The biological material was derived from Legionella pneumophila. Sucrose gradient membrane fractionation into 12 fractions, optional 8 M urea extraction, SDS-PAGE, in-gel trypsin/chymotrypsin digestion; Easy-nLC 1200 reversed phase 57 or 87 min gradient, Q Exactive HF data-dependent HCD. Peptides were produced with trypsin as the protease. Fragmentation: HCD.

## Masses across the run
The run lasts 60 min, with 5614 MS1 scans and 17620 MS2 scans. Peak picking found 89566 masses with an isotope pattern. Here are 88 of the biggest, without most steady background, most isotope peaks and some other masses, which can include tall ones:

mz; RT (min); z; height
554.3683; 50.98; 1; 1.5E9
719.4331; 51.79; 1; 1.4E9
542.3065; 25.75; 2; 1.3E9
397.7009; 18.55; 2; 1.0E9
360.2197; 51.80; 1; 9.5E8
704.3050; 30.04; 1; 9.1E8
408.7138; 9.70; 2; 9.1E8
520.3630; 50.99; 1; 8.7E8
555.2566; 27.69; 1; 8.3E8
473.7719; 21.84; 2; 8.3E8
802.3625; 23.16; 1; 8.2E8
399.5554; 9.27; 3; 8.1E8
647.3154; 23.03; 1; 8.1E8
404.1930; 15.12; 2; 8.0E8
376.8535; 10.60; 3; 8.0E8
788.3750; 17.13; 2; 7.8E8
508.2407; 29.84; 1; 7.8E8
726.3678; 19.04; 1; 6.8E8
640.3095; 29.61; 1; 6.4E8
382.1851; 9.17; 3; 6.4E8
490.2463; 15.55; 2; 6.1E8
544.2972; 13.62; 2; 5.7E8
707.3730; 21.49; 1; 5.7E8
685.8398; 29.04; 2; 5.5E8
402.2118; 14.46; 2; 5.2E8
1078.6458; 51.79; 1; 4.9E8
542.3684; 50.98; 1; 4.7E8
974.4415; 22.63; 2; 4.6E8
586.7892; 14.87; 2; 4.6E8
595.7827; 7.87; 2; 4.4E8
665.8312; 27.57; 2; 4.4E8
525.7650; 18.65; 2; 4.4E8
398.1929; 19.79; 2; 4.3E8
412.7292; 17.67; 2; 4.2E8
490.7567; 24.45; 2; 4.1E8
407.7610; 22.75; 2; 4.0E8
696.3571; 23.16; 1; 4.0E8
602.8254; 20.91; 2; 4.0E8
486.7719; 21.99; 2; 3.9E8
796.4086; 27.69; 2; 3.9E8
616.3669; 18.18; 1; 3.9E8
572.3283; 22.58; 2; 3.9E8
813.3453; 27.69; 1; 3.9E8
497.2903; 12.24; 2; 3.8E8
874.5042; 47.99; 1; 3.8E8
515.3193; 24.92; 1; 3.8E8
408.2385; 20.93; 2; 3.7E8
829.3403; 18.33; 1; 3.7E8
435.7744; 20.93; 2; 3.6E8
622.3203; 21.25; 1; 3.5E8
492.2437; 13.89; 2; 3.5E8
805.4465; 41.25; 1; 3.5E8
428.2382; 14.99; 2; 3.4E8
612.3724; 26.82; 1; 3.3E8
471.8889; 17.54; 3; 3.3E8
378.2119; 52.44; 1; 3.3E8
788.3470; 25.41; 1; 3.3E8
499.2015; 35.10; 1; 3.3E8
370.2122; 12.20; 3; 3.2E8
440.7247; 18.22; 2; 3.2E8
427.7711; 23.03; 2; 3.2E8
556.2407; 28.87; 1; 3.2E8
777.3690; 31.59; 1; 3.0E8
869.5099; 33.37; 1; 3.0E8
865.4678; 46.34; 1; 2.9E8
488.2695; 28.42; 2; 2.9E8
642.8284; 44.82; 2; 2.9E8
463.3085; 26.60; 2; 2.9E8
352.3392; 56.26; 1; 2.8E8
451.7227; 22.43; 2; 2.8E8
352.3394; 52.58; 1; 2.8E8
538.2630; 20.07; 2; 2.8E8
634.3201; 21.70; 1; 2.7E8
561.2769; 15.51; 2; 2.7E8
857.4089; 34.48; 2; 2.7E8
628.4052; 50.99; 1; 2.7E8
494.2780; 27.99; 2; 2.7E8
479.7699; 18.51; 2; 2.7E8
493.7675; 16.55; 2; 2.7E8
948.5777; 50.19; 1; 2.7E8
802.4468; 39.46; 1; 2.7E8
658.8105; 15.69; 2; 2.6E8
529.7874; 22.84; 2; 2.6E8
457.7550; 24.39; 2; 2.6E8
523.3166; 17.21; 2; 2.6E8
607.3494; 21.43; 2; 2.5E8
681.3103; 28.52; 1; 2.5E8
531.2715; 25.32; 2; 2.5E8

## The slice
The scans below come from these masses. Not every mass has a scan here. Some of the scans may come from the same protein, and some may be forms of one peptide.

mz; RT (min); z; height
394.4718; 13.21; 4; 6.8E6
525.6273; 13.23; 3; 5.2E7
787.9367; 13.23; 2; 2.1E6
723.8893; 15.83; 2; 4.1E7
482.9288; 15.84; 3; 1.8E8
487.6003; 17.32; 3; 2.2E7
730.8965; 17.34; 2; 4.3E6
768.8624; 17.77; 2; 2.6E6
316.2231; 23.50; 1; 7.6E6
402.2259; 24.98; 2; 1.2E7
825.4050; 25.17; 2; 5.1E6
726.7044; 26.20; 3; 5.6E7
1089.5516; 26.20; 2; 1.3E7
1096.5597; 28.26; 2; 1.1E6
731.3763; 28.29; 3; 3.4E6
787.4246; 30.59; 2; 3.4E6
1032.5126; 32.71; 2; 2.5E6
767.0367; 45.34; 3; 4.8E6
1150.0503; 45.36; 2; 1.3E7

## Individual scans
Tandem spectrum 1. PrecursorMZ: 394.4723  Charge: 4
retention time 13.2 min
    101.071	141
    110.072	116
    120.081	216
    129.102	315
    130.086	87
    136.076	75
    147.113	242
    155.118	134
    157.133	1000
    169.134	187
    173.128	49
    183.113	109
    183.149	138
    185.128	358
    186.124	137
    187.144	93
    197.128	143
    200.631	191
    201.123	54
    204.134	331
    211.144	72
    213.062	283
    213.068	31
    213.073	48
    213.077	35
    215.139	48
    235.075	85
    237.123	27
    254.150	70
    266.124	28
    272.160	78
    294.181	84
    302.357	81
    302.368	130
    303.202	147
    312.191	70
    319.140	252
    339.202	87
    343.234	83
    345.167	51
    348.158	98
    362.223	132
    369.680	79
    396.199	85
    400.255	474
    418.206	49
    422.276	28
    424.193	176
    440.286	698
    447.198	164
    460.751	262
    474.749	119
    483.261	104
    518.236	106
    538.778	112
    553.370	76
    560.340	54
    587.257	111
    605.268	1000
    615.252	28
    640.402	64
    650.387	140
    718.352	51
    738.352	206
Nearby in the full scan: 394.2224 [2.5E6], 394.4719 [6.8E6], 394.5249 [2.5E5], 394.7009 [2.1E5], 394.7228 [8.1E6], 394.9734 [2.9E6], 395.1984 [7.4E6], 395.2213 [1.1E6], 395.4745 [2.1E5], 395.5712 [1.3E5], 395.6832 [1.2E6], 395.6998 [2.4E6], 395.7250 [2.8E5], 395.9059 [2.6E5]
Assignment: KAENTGHPIQVPVGK [0.99]
Ions assigned:
    101.071	141 imm Q
    110.072	116 imm H
    120.081	216 unassigned
    129.102	315 y1-H2O
    130.086	87 y1-NH3
    136.076	75 unassigned
    147.113	242 y1
    155.118	134 unassigned
    157.133	1000 unassigned
    169.134	187 unassigned
    173.128	49 unassigned
    183.113	109 b2-NH3
    183.149	138 unassigned
    185.128	358 unassigned
    186.124	137 y2-H2O
    187.144	93 unassigned
    197.128	143 unassigned
    200.631	191 y4 2+
    201.123	54 unassigned
    204.134	331 y2
    211.144	72 unassigned
    213.062	283 unassigned
    213.068	31 unassigned
    213.073	48 unassigned
    213.077	35 unassigned
    215.139	48 unassigned
    235.075	85 unassigned
    237.123	27 unassigned
    254.150	70 internal-PVG
    266.124	28 unassigned
    272.160	78 unassigned
    294.181	84 unassigned
    302.357	81 unassigned
    302.368	130 unassigned
    303.202	147 y3
    312.191	70 unassigned
    319.140	252 unassigned
    339.202	87 internal-PIQ
    343.234	83 unassigned
    345.167	51 unassigned
    348.158	98 unassigned
    362.223	132 y7-NH3 2+
    369.680	79 b7 2+
    396.199	85 unassigned
    400.255	474 y4
    418.206	49 b8 2+
    422.276	28 unassigned
    424.193	176 unassigned
    440.286	698 unassigned
    447.198	164 unassigned
    460.751	262 unassigned
    474.749	119 b9 2+
    483.261	104 unassigned
    518.236	106 unassigned
    538.778	112 b10 2+
    553.370	76 unassigned
    560.340	54 unassigned
    587.257	111 unassigned
    605.268	1000 unassigned
    615.252	28 unassigned
    640.402	64 unassigned
    650.387	140 unassigned
    718.352	51 unassigned
    738.352	206 b7

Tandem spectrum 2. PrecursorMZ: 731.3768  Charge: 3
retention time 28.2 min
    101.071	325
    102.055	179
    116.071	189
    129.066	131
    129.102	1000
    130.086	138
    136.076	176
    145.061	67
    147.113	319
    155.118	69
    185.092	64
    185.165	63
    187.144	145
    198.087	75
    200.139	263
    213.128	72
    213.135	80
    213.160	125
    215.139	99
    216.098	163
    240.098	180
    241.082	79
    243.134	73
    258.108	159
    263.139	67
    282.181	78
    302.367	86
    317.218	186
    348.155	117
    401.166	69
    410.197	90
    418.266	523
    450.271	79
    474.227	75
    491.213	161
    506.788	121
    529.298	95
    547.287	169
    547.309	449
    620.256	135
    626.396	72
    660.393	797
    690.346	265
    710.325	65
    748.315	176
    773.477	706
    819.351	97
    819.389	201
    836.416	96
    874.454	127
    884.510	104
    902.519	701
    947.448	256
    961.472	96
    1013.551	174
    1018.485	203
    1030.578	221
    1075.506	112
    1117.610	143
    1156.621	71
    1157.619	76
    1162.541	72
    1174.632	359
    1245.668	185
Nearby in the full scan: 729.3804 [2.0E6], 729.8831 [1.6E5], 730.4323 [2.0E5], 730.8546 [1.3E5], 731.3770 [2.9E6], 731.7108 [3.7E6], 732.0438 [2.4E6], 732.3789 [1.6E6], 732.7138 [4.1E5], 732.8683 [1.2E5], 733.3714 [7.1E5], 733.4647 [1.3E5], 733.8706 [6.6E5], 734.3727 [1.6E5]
Assignment: KAPSYE[Methyl]EQAGSQELLETGIK [0.85]; else none of these [0.15]
Ions assigned:
    101.071	325 imm Q
    102.055	179 imm E
    116.071	189 unassigned
    129.066	131 internal-AG
    129.102	1000 y1-H2O
    130.086	138 y1-NH3
    136.076	176 imm Y
    145.061	67 internal-GS
    147.113	319 y1
    155.118	69 unassigned
    185.092	64 internal-PS
    185.165	63 unassigned
    187.144	145 unassigned
    198.087	75 internal-SQ-H2O
    200.139	263 b2
    213.128	72 unassigned
    213.135	80 unassigned
    213.160	125 unassigned
    215.139	99 internal-EL-CO
    216.098	163 internal-SQ
    240.098	180 internal-EQ-H2O
    241.082	79 unassigned
    243.134	73 internal-EL
    258.108	159 internal-EQ
    263.139	67 unassigned
    282.181	78 unassigned
    302.367	86 unassigned
    317.218	186 y3
    348.155	117 internal-PSY
    401.166	69 internal-E[Methyl]EQ
    410.197	90 b7 2+
    418.266	523 y4
    450.271	79 unassigned
    474.227	75 b8 2+
    491.213	161 internal-PSYE[Methyl]
    506.788	121 y9-H2O 2+
    529.298	95 y5-H2O
    547.287	169 b5
    547.309	449 y5
    620.256	135 internal-PSYE[Methyl]E
    626.396	72 unassigned
    660.393	797 y6
    690.346	265 b6
    710.325	65 b13 2+
    748.315	176 internal-PSYE[Methyl]EQ
    773.477	706 y7
    819.351	97 unassigned
    819.389	201 b7
    836.416	96 unassigned
    874.454	127 unassigned
    884.510	104 y8-H2O
    902.519	701 y8
    947.448	256 b8
    961.472	96 unassigned
    1013.551	174 y9-NH3
    1018.485	203 b9
    1030.578	221 y9
    1075.506	112 b10
    1117.610	143 y10
    1156.621	71 y11-H2O
    1157.619	76 y11-H2O 13C
    1162.541	72 b11
    1174.632	359 y11
    1245.668	185 y12

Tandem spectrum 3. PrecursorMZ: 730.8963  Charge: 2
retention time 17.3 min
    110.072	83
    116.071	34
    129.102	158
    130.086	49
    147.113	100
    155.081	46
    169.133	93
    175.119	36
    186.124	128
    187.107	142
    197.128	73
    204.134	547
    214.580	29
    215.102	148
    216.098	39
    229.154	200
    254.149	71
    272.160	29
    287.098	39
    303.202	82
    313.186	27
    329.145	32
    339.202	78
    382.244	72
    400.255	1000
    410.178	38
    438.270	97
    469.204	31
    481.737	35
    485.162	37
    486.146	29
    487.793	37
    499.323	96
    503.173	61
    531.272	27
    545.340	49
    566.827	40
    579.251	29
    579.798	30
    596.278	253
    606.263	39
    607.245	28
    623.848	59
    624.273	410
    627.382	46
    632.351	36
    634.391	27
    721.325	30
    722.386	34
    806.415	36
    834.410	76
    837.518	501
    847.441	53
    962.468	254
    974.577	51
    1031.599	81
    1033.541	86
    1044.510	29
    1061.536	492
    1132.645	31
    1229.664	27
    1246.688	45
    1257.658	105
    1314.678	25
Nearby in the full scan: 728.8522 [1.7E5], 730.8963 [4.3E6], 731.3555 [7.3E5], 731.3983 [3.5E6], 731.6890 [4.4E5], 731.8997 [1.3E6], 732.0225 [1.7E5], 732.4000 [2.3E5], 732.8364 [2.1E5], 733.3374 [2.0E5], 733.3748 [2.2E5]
Relative to scan 1, this peptide measures about 114.08 Da lighter. The peaks in common include scan 1's y1, y2, y3 and y4. Shifted by that mass, divided by the ion's charge: scan 1's b7 to 624.27 (b6 here), b10 2+ to 481.74 (b9 2+ here).
Assignment: AE[Methyl]NTGHPIQVPVGK [0.90]
Ions assigned:
    110.072	83 imm H
    116.071	34 unassigned
    129.102	158 y1-H2O
    130.086	49 y1-NH3
    147.113	100 y1
    155.081	46 unassigned
    169.133	93 internal-VP-CO
    175.119	36 unassigned
    186.124	128 y2-H2O
    187.107	142 a2
    197.128	73 internal-VP
    204.134	547 y2
    214.580	29 unassigned
    215.102	148 b2
    216.098	39 internal-NT
    229.154	200 unassigned
    254.149	71 internal-PVG
    272.160	29 unassigned
    287.098	39 unassigned
    303.202	82 y3
    313.186	27 unassigned
    329.145	32 b3
    339.202	78 internal-PIQ
    382.244	72 y4-H2O
    400.255	1000 y4
    410.178	38 internal-NTGH
    438.270	97 internal-PIQV
    469.204	31 b5-H2O
    481.737	35 b9 2+
    485.162	37 unassigned
    486.146	29 unassigned
    487.793	37 y9 2+
    499.323	96 y5
    503.173	61 unassigned
    531.272	27 b10 2+
    545.340	49 unassigned
    566.827	40 y11 2+
    579.251	29 unassigned
    579.798	30 b11 2+
    596.278	253 a6
    606.263	39 b6-H2O
    607.245	28 b6-NH3
    623.848	59 y12 2+
    624.273	410 b6
    627.382	46 y6
    632.351	36 unassigned
    634.391	27 internal-PIQVPV
    721.325	30 b7
    722.386	34 parent-NH3 2+
    806.415	36 a8
    834.410	76 b8
    837.518	501 y8
    847.441	53 unassigned
    962.468	254 b9
    974.577	51 y9
    1031.599	81 y10
    1033.541	86 a10
    1044.510	29 b10-NH3
    1061.536	492 b10
    1132.645	31 y11
    1229.664	27 y12-NH3
    1246.688	45 y12
    1257.658	105 b12
    1314.678	25 b13

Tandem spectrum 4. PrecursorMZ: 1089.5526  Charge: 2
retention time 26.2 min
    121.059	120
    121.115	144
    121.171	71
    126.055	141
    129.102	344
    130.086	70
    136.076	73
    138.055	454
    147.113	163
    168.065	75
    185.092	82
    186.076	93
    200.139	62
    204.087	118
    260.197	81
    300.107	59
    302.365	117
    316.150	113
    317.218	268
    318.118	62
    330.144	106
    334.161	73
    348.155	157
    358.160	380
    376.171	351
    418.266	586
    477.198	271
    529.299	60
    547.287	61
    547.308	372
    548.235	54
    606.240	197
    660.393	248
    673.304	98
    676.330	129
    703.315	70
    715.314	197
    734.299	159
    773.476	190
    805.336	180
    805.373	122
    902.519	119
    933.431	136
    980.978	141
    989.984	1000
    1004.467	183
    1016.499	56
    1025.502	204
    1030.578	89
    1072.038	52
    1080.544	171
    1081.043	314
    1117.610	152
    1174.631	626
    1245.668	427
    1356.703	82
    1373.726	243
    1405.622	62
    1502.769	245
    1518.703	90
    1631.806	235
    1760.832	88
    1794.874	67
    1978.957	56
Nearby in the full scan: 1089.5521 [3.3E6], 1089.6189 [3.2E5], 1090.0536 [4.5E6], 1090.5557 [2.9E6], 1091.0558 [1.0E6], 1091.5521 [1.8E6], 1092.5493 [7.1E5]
Compared with scan 2, this peptide measures about 14.02 Da lighter. Recurring here: that scan's y5, y6, y7, y8, y9, y10, y11 and y12. Shifted by that mass, divided by the ion's charge: scan 2's b6 to 676.33, b7 to 805.37, b8 to 933.43, b9 to 1004.47, b13 2+ to 703.32.
Assignment: KAPSYEEQAGSQELLETGIK [0.99]
Ions assigned:
    121.059	120 unassigned
    121.115	144 unassigned
    121.171	71 unassigned
    126.055	141 unassigned
    129.102	344 y1-H2O
    130.086	70 y1-NH3
    136.076	73 imm Y
    138.055	454 unassigned
    147.113	163 y1
    168.065	75 unassigned
    185.092	82 internal-PS
    186.076	93 unassigned
    200.139	62 b2
    204.087	118 unassigned
    260.197	81 y2
    300.107	59 unassigned
    302.365	117 unassigned
    316.150	113 unassigned
    317.218	268 y3
    318.118	62 unassigned
    330.144	106 internal-PSY-H2O
    334.161	73 unassigned
    348.155	157 internal-PSY
    358.160	380 unassigned
    376.171	351 unassigned
    418.266	586 y4
    477.198	271 internal-PSYE
    529.299	60 y5-H2O
    547.287	61 b5
    547.308	372 y5
    548.235	54 unassigned
    606.240	197 internal-PSYEE
    660.393	248 y6
    673.304	98 unassigned
    676.330	129 b6
    703.315	70 b13 2+
    715.314	197 unassigned
    734.299	159 internal-PSYEEQ
    773.476	190 y7
    805.336	180 unassigned
    805.373	122 b7
    902.519	119 y8
    933.431	136 b8
    980.978	141 y18-H2O 2+
    989.984	1000 y18 2+
    1004.467	183 b9
    1016.499	56 b19 2+
    1025.502	204 y19 2+
    1030.578	89 y9
    1072.038	52 unassigned
    1080.544	171 parent-H2O 2+
    1081.043	314 parent-NH3 2+
    1117.610	152 y10
    1174.631	626 y11
    1245.668	427 y12
    1356.703	82 y13-NH3
    1373.726	243 y13
    1405.622	62 b13
    1502.769	245 y14
    1518.703	90 b14
    1631.806	235 unassigned
    1760.832	88 b16
    1794.874	67 y16
    1978.957	56 y18

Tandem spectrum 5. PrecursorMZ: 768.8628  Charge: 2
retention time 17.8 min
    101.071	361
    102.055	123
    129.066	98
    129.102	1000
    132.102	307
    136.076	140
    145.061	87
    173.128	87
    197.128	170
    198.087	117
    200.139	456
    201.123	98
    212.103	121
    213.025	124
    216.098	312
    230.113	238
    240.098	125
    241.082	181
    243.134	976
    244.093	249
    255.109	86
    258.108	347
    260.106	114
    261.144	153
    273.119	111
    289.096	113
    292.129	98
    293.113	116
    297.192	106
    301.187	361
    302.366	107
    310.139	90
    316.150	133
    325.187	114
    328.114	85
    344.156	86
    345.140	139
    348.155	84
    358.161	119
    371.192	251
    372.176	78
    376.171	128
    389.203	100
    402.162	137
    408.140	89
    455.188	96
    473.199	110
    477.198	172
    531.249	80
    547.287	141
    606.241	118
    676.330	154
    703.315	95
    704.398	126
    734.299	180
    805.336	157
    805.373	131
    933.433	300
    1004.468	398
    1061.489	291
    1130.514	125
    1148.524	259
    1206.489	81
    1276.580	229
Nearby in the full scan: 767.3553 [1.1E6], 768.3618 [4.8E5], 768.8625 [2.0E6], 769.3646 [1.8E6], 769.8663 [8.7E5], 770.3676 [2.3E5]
Against scan 4, this peptide measures about 641.38 Da lighter. Recurring here: that scan's b2, b5, b6, b7, b8, b9 and b13 2+. Shifted by that mass: scan 4's y7 to 132.10 (y1 here), y8 to 261.14 (y2 here), y9 to 389.20 (y3 here).
Assignment: KAPSYEEQAGSQEL [0.99]
Ions assigned:
    101.071	361 imm Q
    102.055	123 imm E
    129.066	98 unassigned
    129.102	1000 unassigned
    132.102	307 y1
    136.076	140 imm Y
    145.061	87 unassigned
    173.128	87 unassigned
    197.128	170 unassigned
    198.087	117 internal-AGS-H2O
    200.139	456 b2
    201.123	98 unassigned
    212.103	121 unassigned
    213.025	124 unassigned
    216.098	312 internal-AGS
    230.113	238 unassigned
    240.098	125 unassigned
    241.082	181 unassigned
    243.134	976 y2-H2O
    244.093	249 unassigned
    255.109	86 internal-GSQ-H2O
    258.108	347 unassigned
    260.106	114 unassigned
    261.144	153 y2
    273.119	111 internal-GSQ
    289.096	113 unassigned
    292.129	98 unassigned
    293.113	116 unassigned
    297.192	106 b3
    301.187	361 unassigned
    302.366	107 unassigned
    310.139	90 unassigned
    316.150	133 unassigned
    325.187	114 unassigned
    328.114	85 unassigned
    344.156	86 internal-QAGS
    345.140	139 internal-SQE
    348.155	84 internal-PSY
    358.161	119 unassigned
    371.192	251 y3-H2O
    372.176	78 y3-NH3
    376.171	128 unassigned
    389.203	100 y3
    402.162	137 internal-GSQE
    408.140	89 unassigned
    455.188	96 unassigned
    473.199	110 unassigned
    477.198	172 internal-PSYE
    531.249	80 b10 2+
    547.287	141 b5
    606.241	118 internal-PSYEE
    676.330	154 b6
    703.315	95 b13 2+
    704.398	126 unassigned
    734.299	180 internal-PSYEEQ
    805.336	157 unassigned
    805.373	131 b7
    933.433	300 b8
    1004.468	398 b9
    1061.489	291 b10
    1130.514	125 b11-H2O
    1148.524	259 b11
    1206.489	81 unassigned
    1276.580	229 b12

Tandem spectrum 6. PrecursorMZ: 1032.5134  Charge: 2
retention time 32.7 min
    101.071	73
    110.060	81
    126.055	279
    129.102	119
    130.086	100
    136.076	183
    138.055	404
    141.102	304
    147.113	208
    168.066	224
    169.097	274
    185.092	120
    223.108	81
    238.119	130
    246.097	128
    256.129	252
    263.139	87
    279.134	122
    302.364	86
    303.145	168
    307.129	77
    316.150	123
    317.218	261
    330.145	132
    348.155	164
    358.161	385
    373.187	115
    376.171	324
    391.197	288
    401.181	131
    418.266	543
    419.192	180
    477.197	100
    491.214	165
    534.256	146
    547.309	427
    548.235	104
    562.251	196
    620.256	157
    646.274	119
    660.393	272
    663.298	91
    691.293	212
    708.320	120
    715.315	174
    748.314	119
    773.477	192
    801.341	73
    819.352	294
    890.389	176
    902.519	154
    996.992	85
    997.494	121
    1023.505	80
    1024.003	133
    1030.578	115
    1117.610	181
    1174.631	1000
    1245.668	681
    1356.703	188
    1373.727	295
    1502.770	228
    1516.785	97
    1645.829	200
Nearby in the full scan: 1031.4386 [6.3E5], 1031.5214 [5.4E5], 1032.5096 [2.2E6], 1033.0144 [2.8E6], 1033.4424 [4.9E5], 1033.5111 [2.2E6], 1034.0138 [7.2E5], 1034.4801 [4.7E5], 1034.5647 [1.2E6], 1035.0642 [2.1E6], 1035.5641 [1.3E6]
Against scan 2, the neutral mass is about 128.10 Da lighter. Shared peaks include scan 2's y5, y6, y7, y8, y9, y10, y11 and y12. Moved by the same mass: scan 2's b5 to 419.19 (b4 here), b7 to 691.29 (b6 here), b8 to 819.35 (b7 here), b9 to 890.39 (b8 here).
Assignment: APSYEE[Methyl]QAGSQELLETGIK [0.50]; else APSYE[Methyl]EQAGSQELLETGIK [0.35]
Ions assigned (best match):
    101.071	73 imm Q
    110.060	81 unassigned
    126.055	279 unassigned
    129.102	119 y1-H2O
    130.086	100 y1-NH3
    136.076	183 imm Y
    138.055	404 unassigned
    141.102	304 a2
    147.113	208 y1
    168.066	224 unassigned
    169.097	274 b2
    185.092	120 internal-PS
    223.108	81 unassigned
    238.119	130 b3-H2O
    246.097	128 unassigned
    256.129	252 b3
    263.139	87 unassigned
    279.134	122 unassigned
    302.364	86 unassigned
    303.145	168 unassigned
    307.129	77 unassigned
    316.150	123 unassigned
    317.218	261 y3
    330.145	132 internal-PSY-H2O
    348.155	164 internal-PSY
    358.161	385 unassigned
    373.187	115 unassigned
    376.171	324 unassigned
    391.197	288 a4
    401.181	131 b4-H2O
    418.266	543 y4
    419.192	180 b4
    477.197	100 internal-PSYE
    491.214	165 unassigned
    534.256	146 unassigned
    547.309	427 y5
    548.235	104 b5
    562.251	196 unassigned
    620.256	157 internal-PSYEE[Methyl]
    646.274	119 unassigned
    660.393	272 y6
    663.298	91 a6
    691.293	212 b6
    708.320	120 unassigned
    715.315	174 unassigned
    748.314	119 internal-PSYEE[Methyl]Q
    773.477	192 y7
    801.341	73 b7-H2O
    819.352	294 b7
    890.389	176 b8
    902.519	154 y8
    996.992	85 y18 2+
    997.494	121 y18 2+ 13C
    1023.505	80 parent-H2O 2+
    1024.003	133 parent-NH3 2+
    1030.578	115 y9
    1117.610	181 y10
    1174.631	1000 y11
    1245.668	681 y12
    1356.703	188 y13-NH3
    1373.727	295 y13
    1502.770	228 unassigned
    1516.785	97 y14
    1645.829	200 y15

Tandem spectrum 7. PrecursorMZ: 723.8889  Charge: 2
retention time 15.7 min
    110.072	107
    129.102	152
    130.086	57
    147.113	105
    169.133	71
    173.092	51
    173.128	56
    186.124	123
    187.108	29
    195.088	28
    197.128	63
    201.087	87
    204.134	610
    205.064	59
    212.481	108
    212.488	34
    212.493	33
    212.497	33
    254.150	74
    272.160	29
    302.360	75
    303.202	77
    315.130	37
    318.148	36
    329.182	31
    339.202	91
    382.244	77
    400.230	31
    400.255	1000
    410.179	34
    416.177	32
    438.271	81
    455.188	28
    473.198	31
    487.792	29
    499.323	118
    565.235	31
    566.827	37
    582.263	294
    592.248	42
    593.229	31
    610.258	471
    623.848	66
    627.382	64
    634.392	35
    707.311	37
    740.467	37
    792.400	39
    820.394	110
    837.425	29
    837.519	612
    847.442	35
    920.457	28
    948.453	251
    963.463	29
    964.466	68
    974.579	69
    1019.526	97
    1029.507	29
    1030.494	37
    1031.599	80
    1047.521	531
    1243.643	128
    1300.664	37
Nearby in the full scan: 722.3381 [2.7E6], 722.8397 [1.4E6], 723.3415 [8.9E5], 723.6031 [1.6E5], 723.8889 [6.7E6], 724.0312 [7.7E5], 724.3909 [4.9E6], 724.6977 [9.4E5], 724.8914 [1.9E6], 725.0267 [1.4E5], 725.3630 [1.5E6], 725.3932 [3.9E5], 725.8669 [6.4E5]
Relative to scan 3, this peptide measures about 14.01 Da lighter. Recurring here: that scan's y5, y6, y8, y9, y9 2+, y10, y11 2+ and y12 2+. Moved by the same mass: that scan's b2 to 201.09, b3 to 315.13, b6 to 610.26, b7 to 707.31, b8 to 820.39.
Assignment: AENTGHPIQVPVGK [0.99]
Ions assigned:
    110.072	107 imm H
    129.102	152 y1-H2O
    130.086	57 y1-NH3
    147.113	105 y1
    169.133	71 internal-VP-CO
    173.092	51 a2
    173.128	56 unassigned
    186.124	123 y2-H2O
    187.108	29 y2-NH3
    195.088	28 internal-GH
    197.128	63 internal-VP
    201.087	87 b2
    204.134	610 y2
    205.064	59 unassigned
    212.481	108 unassigned
    212.488	34 unassigned
    212.493	33 unassigned
    212.497	33 unassigned
    254.150	74 internal-PVG
    272.160	29 unassigned
    302.360	75 unassigned
    303.202	77 y3
    315.130	37 b3
    318.148	36 unassigned
    329.182	31 unassigned
    339.202	91 internal-PIQ
    382.244	77 y4-H2O
    400.230	31 unassigned
    400.255	1000 y4
    410.179	34 internal-NTGH
    416.177	32 b4
    438.271	81 internal-PIQV
    455.188	28 b5-H2O
    473.198	31 b5
    487.792	29 y9 2+
    499.323	118 y5
    565.235	31 unassigned
    566.827	37 y11 2+
    582.263	294 a6
    592.248	42 b6-H2O
    593.229	31 b6-NH3
    610.258	471 b6
    623.848	66 y12 2+
    627.382	64 y6
    634.392	35 internal-PIQVPV
    707.311	37 b7
    740.467	37 y7
    792.400	39 a8
    820.394	110 b8
    837.425	29 unassigned
    837.519	612 y8
    847.442	35 unassigned
    920.457	28 a9
    948.453	251 b9
    963.463	29 unassigned
    964.466	68 unassigned
    974.579	69 y9
    1019.526	97 a10
    1029.507	29 b10-H2O
    1030.494	37 b10-NH3
    1031.599	80 y10
    1047.521	531 b10
    1243.643	128 b12
    1300.664	37 b13

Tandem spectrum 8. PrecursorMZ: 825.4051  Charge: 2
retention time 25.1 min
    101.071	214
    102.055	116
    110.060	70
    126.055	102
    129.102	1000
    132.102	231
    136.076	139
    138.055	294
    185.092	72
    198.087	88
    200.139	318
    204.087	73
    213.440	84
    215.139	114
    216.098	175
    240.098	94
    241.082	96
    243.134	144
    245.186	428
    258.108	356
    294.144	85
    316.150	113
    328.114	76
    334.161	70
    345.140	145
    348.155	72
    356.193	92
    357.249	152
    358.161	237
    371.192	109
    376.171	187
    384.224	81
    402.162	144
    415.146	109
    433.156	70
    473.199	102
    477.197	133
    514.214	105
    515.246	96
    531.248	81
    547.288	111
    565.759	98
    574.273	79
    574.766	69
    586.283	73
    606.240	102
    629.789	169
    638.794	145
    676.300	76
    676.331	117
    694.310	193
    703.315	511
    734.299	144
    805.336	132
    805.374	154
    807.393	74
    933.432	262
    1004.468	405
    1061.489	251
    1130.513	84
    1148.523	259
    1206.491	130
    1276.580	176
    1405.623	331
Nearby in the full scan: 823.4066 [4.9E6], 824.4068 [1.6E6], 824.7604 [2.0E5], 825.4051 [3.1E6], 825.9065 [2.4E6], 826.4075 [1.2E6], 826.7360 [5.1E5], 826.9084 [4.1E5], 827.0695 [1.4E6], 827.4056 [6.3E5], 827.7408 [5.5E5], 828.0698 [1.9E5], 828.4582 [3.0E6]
Relative to scan 5, the neutral mass is about 113.08 Da heavier. Recurring here: that scan's b8, b9, b10, b10 2+, b11, b12, b13 2+ and y1.
Assignment: KAPSYEEQAGSQELL [0.99]
Ions assigned:
    101.071	214 imm Q
    102.055	116 imm E
    110.060	70 unassigned
    126.055	102 unassigned
    129.102	1000 unassigned
    132.102	231 y1
    136.076	139 imm Y
    138.055	294 unassigned
    185.092	72 internal-PS
    198.087	88 internal-SQ-H2O
    200.139	318 b2
    204.087	73 unassigned
    213.440	84 unassigned
    215.139	114 internal-EL-CO
    216.098	175 internal-SQ
    240.098	94 internal-EQ-H2O
    241.082	96 unassigned
    243.134	144 internal-EL
    245.186	428 y2
    258.108	356 internal-EQ
    294.144	85 unassigned
    316.150	113 unassigned
    328.114	76 unassigned
    334.161	70 unassigned
    345.140	145 internal-SQE
    348.155	72 internal-PSY
    356.193	92 unassigned
    357.249	152 unassigned
    358.161	237 unassigned
    371.192	109 internal-QEL
    376.171	187 unassigned
    384.224	81 b4
    402.162	144 internal-GSQE
    415.146	109 unassigned
    433.156	70 unassigned
    473.199	102 unassigned
    477.197	133 internal-PSYE
    514.214	105 unassigned
    515.246	96 unassigned
    531.248	81 b10 2+
    547.288	111 b5
    565.759	98 b11-H2O 2+
    574.273	79 unassigned
    574.766	69 b11 2+
    586.283	73 unassigned
    606.240	102 internal-PSYEE
    629.789	169 b12-H2O 2+
    638.794	145 b12 2+
    676.300	76 unassigned
    676.331	117 b6
    694.310	193 b13-H2O 2+
    703.315	511 b13 2+
    734.299	144 internal-PSYEEQ
    805.336	132 unassigned
    805.374	154 b7
    807.393	74 unassigned
    933.432	262 b8
    1004.468	405 b9
    1061.489	251 b10
    1130.513	84 b11-H2O
    1148.523	259 b11
    1206.491	130 unassigned
    1276.580	176 b12
    1405.623	331 b13

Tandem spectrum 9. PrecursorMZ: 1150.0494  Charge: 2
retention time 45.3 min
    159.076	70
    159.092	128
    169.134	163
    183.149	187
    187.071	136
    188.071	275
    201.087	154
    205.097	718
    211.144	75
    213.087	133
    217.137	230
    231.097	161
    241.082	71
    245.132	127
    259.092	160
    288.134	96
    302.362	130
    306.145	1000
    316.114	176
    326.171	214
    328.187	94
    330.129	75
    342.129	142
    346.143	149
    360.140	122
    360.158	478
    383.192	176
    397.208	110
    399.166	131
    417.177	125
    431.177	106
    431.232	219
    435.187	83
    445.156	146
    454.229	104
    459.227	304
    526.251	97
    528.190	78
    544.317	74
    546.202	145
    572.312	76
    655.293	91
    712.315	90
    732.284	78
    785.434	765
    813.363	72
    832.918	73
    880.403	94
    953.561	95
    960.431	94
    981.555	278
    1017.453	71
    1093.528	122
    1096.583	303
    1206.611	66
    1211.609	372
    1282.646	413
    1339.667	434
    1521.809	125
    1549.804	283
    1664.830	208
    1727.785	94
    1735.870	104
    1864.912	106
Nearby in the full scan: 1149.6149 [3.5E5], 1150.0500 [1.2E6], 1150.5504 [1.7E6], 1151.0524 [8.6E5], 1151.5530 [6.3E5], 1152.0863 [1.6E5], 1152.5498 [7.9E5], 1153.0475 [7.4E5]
Assignment: IMDVLGRPVDDAGPIDAEETW [0.99]
Ions assigned:
    159.076	70 internal-DA-CO
    159.092	128 imm W
    169.134	163 unassigned
    183.149	187 internal-PI-CO
    187.071	136 internal-DA
    188.071	275 unassigned
    201.087	154 internal-AE
    205.097	718 y1
    211.144	75 internal-PI
    213.087	133 internal-ET-H2O
    217.137	230 a2
    231.097	161 internal-ET
    241.082	71 internal-EE-H2O
    245.132	127 b2
    259.092	160 internal-EE
    288.134	96 y2-H2O
    302.362	130 unassigned
    306.145	1000 y2
    316.114	176 internal-DAE
    326.171	214 internal-PID
    328.187	94 internal-DVL
    330.129	75 internal-VDD
    342.129	142 internal-EET-H2O
    346.143	149 internal-MDV
    360.140	122 internal-EET
    360.158	478 b3
    383.192	176 internal-GPID
    397.208	110 internal-PIDA
    399.166	131 unassigned
    417.177	125 y3-H2O
    431.177	106 internal-AEET
    431.232	219 a4
    435.187	83 y3
    445.156	146 internal-DAEE
    454.229	104 unassigned
    459.227	304 b4
    526.251	97 internal-PIDAE
    528.190	78 unassigned
    544.317	74 a5
    546.202	145 unassigned
    572.312	76 b5
    655.293	91 internal-PIDAEE
    712.315	90 unassigned
    732.284	78 y6-H2O
    785.434	765 b7
    813.363	72 unassigned
    832.918	73 b16 2+
    880.403	94 unassigned
    953.561	95 a9
    960.431	94 y8
    981.555	278 b9
    1017.453	71 y9
    1093.528	122 unassigned
    1096.583	303 b10
    1206.611	66 unassigned
    1211.609	372 b11
    1282.646	413 b12
    1339.667	434 b13
    1521.809	125 a15
    1549.804	283 b15
    1664.830	208 b16
    1727.785	94 y16
    1735.870	104 b17
    1864.912	106 b18

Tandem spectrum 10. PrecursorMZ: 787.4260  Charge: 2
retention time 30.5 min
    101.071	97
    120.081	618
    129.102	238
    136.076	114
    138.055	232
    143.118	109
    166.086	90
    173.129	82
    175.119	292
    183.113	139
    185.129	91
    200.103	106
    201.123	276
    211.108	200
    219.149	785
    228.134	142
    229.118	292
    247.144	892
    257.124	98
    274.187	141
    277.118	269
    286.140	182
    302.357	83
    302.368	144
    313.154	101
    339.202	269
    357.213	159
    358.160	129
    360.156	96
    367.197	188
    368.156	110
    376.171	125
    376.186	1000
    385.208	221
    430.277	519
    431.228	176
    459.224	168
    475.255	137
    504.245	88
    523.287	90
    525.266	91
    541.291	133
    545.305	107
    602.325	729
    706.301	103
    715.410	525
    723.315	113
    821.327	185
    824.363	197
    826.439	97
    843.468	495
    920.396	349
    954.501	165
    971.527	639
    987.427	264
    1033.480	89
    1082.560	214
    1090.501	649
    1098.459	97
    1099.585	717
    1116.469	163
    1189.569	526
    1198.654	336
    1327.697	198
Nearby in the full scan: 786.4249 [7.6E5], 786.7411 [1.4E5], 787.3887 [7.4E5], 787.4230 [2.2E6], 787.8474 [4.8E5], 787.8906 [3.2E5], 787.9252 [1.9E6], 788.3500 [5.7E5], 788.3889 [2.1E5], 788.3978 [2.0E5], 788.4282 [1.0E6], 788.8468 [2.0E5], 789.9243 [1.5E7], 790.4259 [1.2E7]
Assignment: VFEVQQQLGDGVVR [0.90]
Ions assigned:
    101.071	97 imm Q
    120.081	618 imm F
    129.102	238 unassigned
    136.076	114 unassigned
    138.055	232 unassigned
    143.118	109 unassigned
    166.086	90 unassigned
    173.129	82 unassigned
    175.119	292 y1
    183.113	139 unassigned
    185.129	91 unassigned
    200.103	106 unassigned
    201.123	276 internal-EV-CO
    211.108	200 internal-EV-H2O
    219.149	785 a2
    228.134	142 internal-VQ
    229.118	292 internal-EV
    247.144	892 b2
    257.124	98 internal-QQ
    274.187	141 y2
    277.118	269 internal-FE
    286.140	182 internal-LGD
    302.357	83 unassigned
    302.368	144 unassigned
    313.154	101 unassigned
    339.202	269 unassigned
    357.213	159 unassigned
    358.160	129 unassigned
    360.156	96 unassigned
    367.197	188 unassigned
    368.156	110 unassigned
    376.171	125 unassigned
    376.186	1000 b3
    385.208	221 unassigned
    430.277	519 y4
    431.228	176 unassigned
    459.224	168 unassigned
    475.255	137 b4
    504.245	88 internal-FEVQ
    523.287	90 unassigned
    525.266	91 unassigned
    541.291	133 y10-H2O 2+
    545.305	107 y5
    602.325	729 y6
    706.301	103 unassigned
    715.410	525 y7
    723.315	113 unassigned
    821.327	185 unassigned
    824.363	197 unassigned
    826.439	97 y8-NH3
    843.468	495 y8
    920.396	349 unassigned
    954.501	165 b8-H2O
    971.527	639 y9
    987.427	264 unassigned
    1033.480	89 unassigned
    1082.560	214 y10-NH3
    1090.501	649 unassigned
    1098.459	97 unassigned
    1099.585	717 y10
    1116.469	163 unassigned
    1189.569	526 unassigned
    1198.654	336 y11
    1327.697	198 y12

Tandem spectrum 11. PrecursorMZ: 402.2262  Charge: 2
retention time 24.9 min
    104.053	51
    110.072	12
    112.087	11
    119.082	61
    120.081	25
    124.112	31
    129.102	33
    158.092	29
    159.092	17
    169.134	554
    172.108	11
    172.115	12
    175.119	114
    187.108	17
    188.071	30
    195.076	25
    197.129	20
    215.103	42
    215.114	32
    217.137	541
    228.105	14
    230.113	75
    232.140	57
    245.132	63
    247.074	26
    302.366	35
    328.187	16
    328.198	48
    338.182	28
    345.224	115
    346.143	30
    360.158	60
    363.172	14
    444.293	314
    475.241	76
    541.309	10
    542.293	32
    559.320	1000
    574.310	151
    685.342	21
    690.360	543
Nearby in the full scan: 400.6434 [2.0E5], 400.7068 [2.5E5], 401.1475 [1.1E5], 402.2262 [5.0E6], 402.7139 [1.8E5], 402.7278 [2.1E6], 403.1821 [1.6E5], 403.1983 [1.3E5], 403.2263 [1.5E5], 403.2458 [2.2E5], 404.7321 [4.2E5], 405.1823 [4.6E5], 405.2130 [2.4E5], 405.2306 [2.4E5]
Against scan 9, this peptide measures about 1495.65 Da lighter. Recurring here: scan 9's b2 and b3. Moved by the same mass: that scan's y16 to 232.14 (y2 here).
Assignment: IMDVLGR [0.99]
Ions assigned:
    104.053	51 imm M
    110.072	12 unassigned
    112.087	11 imm R-NH3
    119.082	61 unassigned
    120.081	25 unassigned
    124.112	31 unassigned
    129.102	33 unassigned
    158.092	29 y1-NH3
    159.092	17 unassigned
    169.134	554 unassigned
    172.108	11 unassigned
    172.115	12 unassigned
    175.119	114 y1
    187.108	17 internal-DV-CO
    188.071	30 unassigned
    195.076	25 unassigned
    197.129	20 unassigned
    215.103	42 internal-DV
    215.114	32 y2-NH3
    217.137	541 a2
    228.105	14 unassigned
    230.113	75 unassigned
    232.140	57 y2
    245.132	63 b2
    247.074	26 internal-MD
    302.366	35 unassigned
    328.187	16 internal-DVL
    328.198	48 y3-NH3
    338.182	28 unassigned
    345.224	115 y3
    346.143	30 internal-MDV
    360.158	60 b3
    363.172	14 unassigned
    444.293	314 y4
    475.241	76 unassigned
    541.309	10 y5-H2O
    542.293	32 y5-NH3
    559.320	1000 y5
    574.310	151 unassigned
    685.342	21 unassigned
    690.360	543 y6

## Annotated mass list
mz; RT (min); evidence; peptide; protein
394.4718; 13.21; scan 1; KAENTGHPIQVPVGK; atpD
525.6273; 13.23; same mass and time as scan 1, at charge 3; KAENTGHPIQVPVGK; atpD
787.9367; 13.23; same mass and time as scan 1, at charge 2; KAENTGHPIQVPVGK; atpD
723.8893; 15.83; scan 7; AENTGHPIQVPVGK; atpD
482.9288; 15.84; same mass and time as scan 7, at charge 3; AENTGHPIQVPVGK; atpD
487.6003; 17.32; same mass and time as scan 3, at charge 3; AE[Methyl]NTGHPIQVPVGK; atpD
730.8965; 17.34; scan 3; AE[Methyl]NTGHPIQVPVGK; atpD
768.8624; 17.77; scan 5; KAPSYEEQAGSQEL; atpD
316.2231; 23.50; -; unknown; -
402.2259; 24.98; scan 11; IMDVLGR; atpD
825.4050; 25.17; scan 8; KAPSYEEQAGSQELL; atpD
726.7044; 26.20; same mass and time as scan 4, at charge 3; KAPSYEEQAGSQELLETGIK; atpD
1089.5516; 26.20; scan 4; KAPSYEEQAGSQELLETGIK; atpD
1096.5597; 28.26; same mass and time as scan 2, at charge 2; KAPSYE[Methyl]EQAGSQELLETGIK; atpD
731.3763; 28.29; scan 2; KAPSYE[Methyl]EQAGSQELLETGIK; atpD
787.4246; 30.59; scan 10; VFEVQQQLGDGVVR; atpD
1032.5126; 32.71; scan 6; APSYEE[Methyl]QAGSQELLETGIK (site uncertain); atpD
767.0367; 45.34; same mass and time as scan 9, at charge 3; IMDVLGRPVDDAGPIDAEETW; atpD
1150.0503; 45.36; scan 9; IMDVLGRPVDDAGPIDAEETW; atpD

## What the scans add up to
- Scans 1, 2, 3, 4, 5, 6, 7, 8, 9, 10 and 11: 9 peptides of ATP synthase subunit beta (atpD, Q5ZRA1). These scans cover residues 38-51, 66-80, 86-106 and 111-130 of its 458 residues.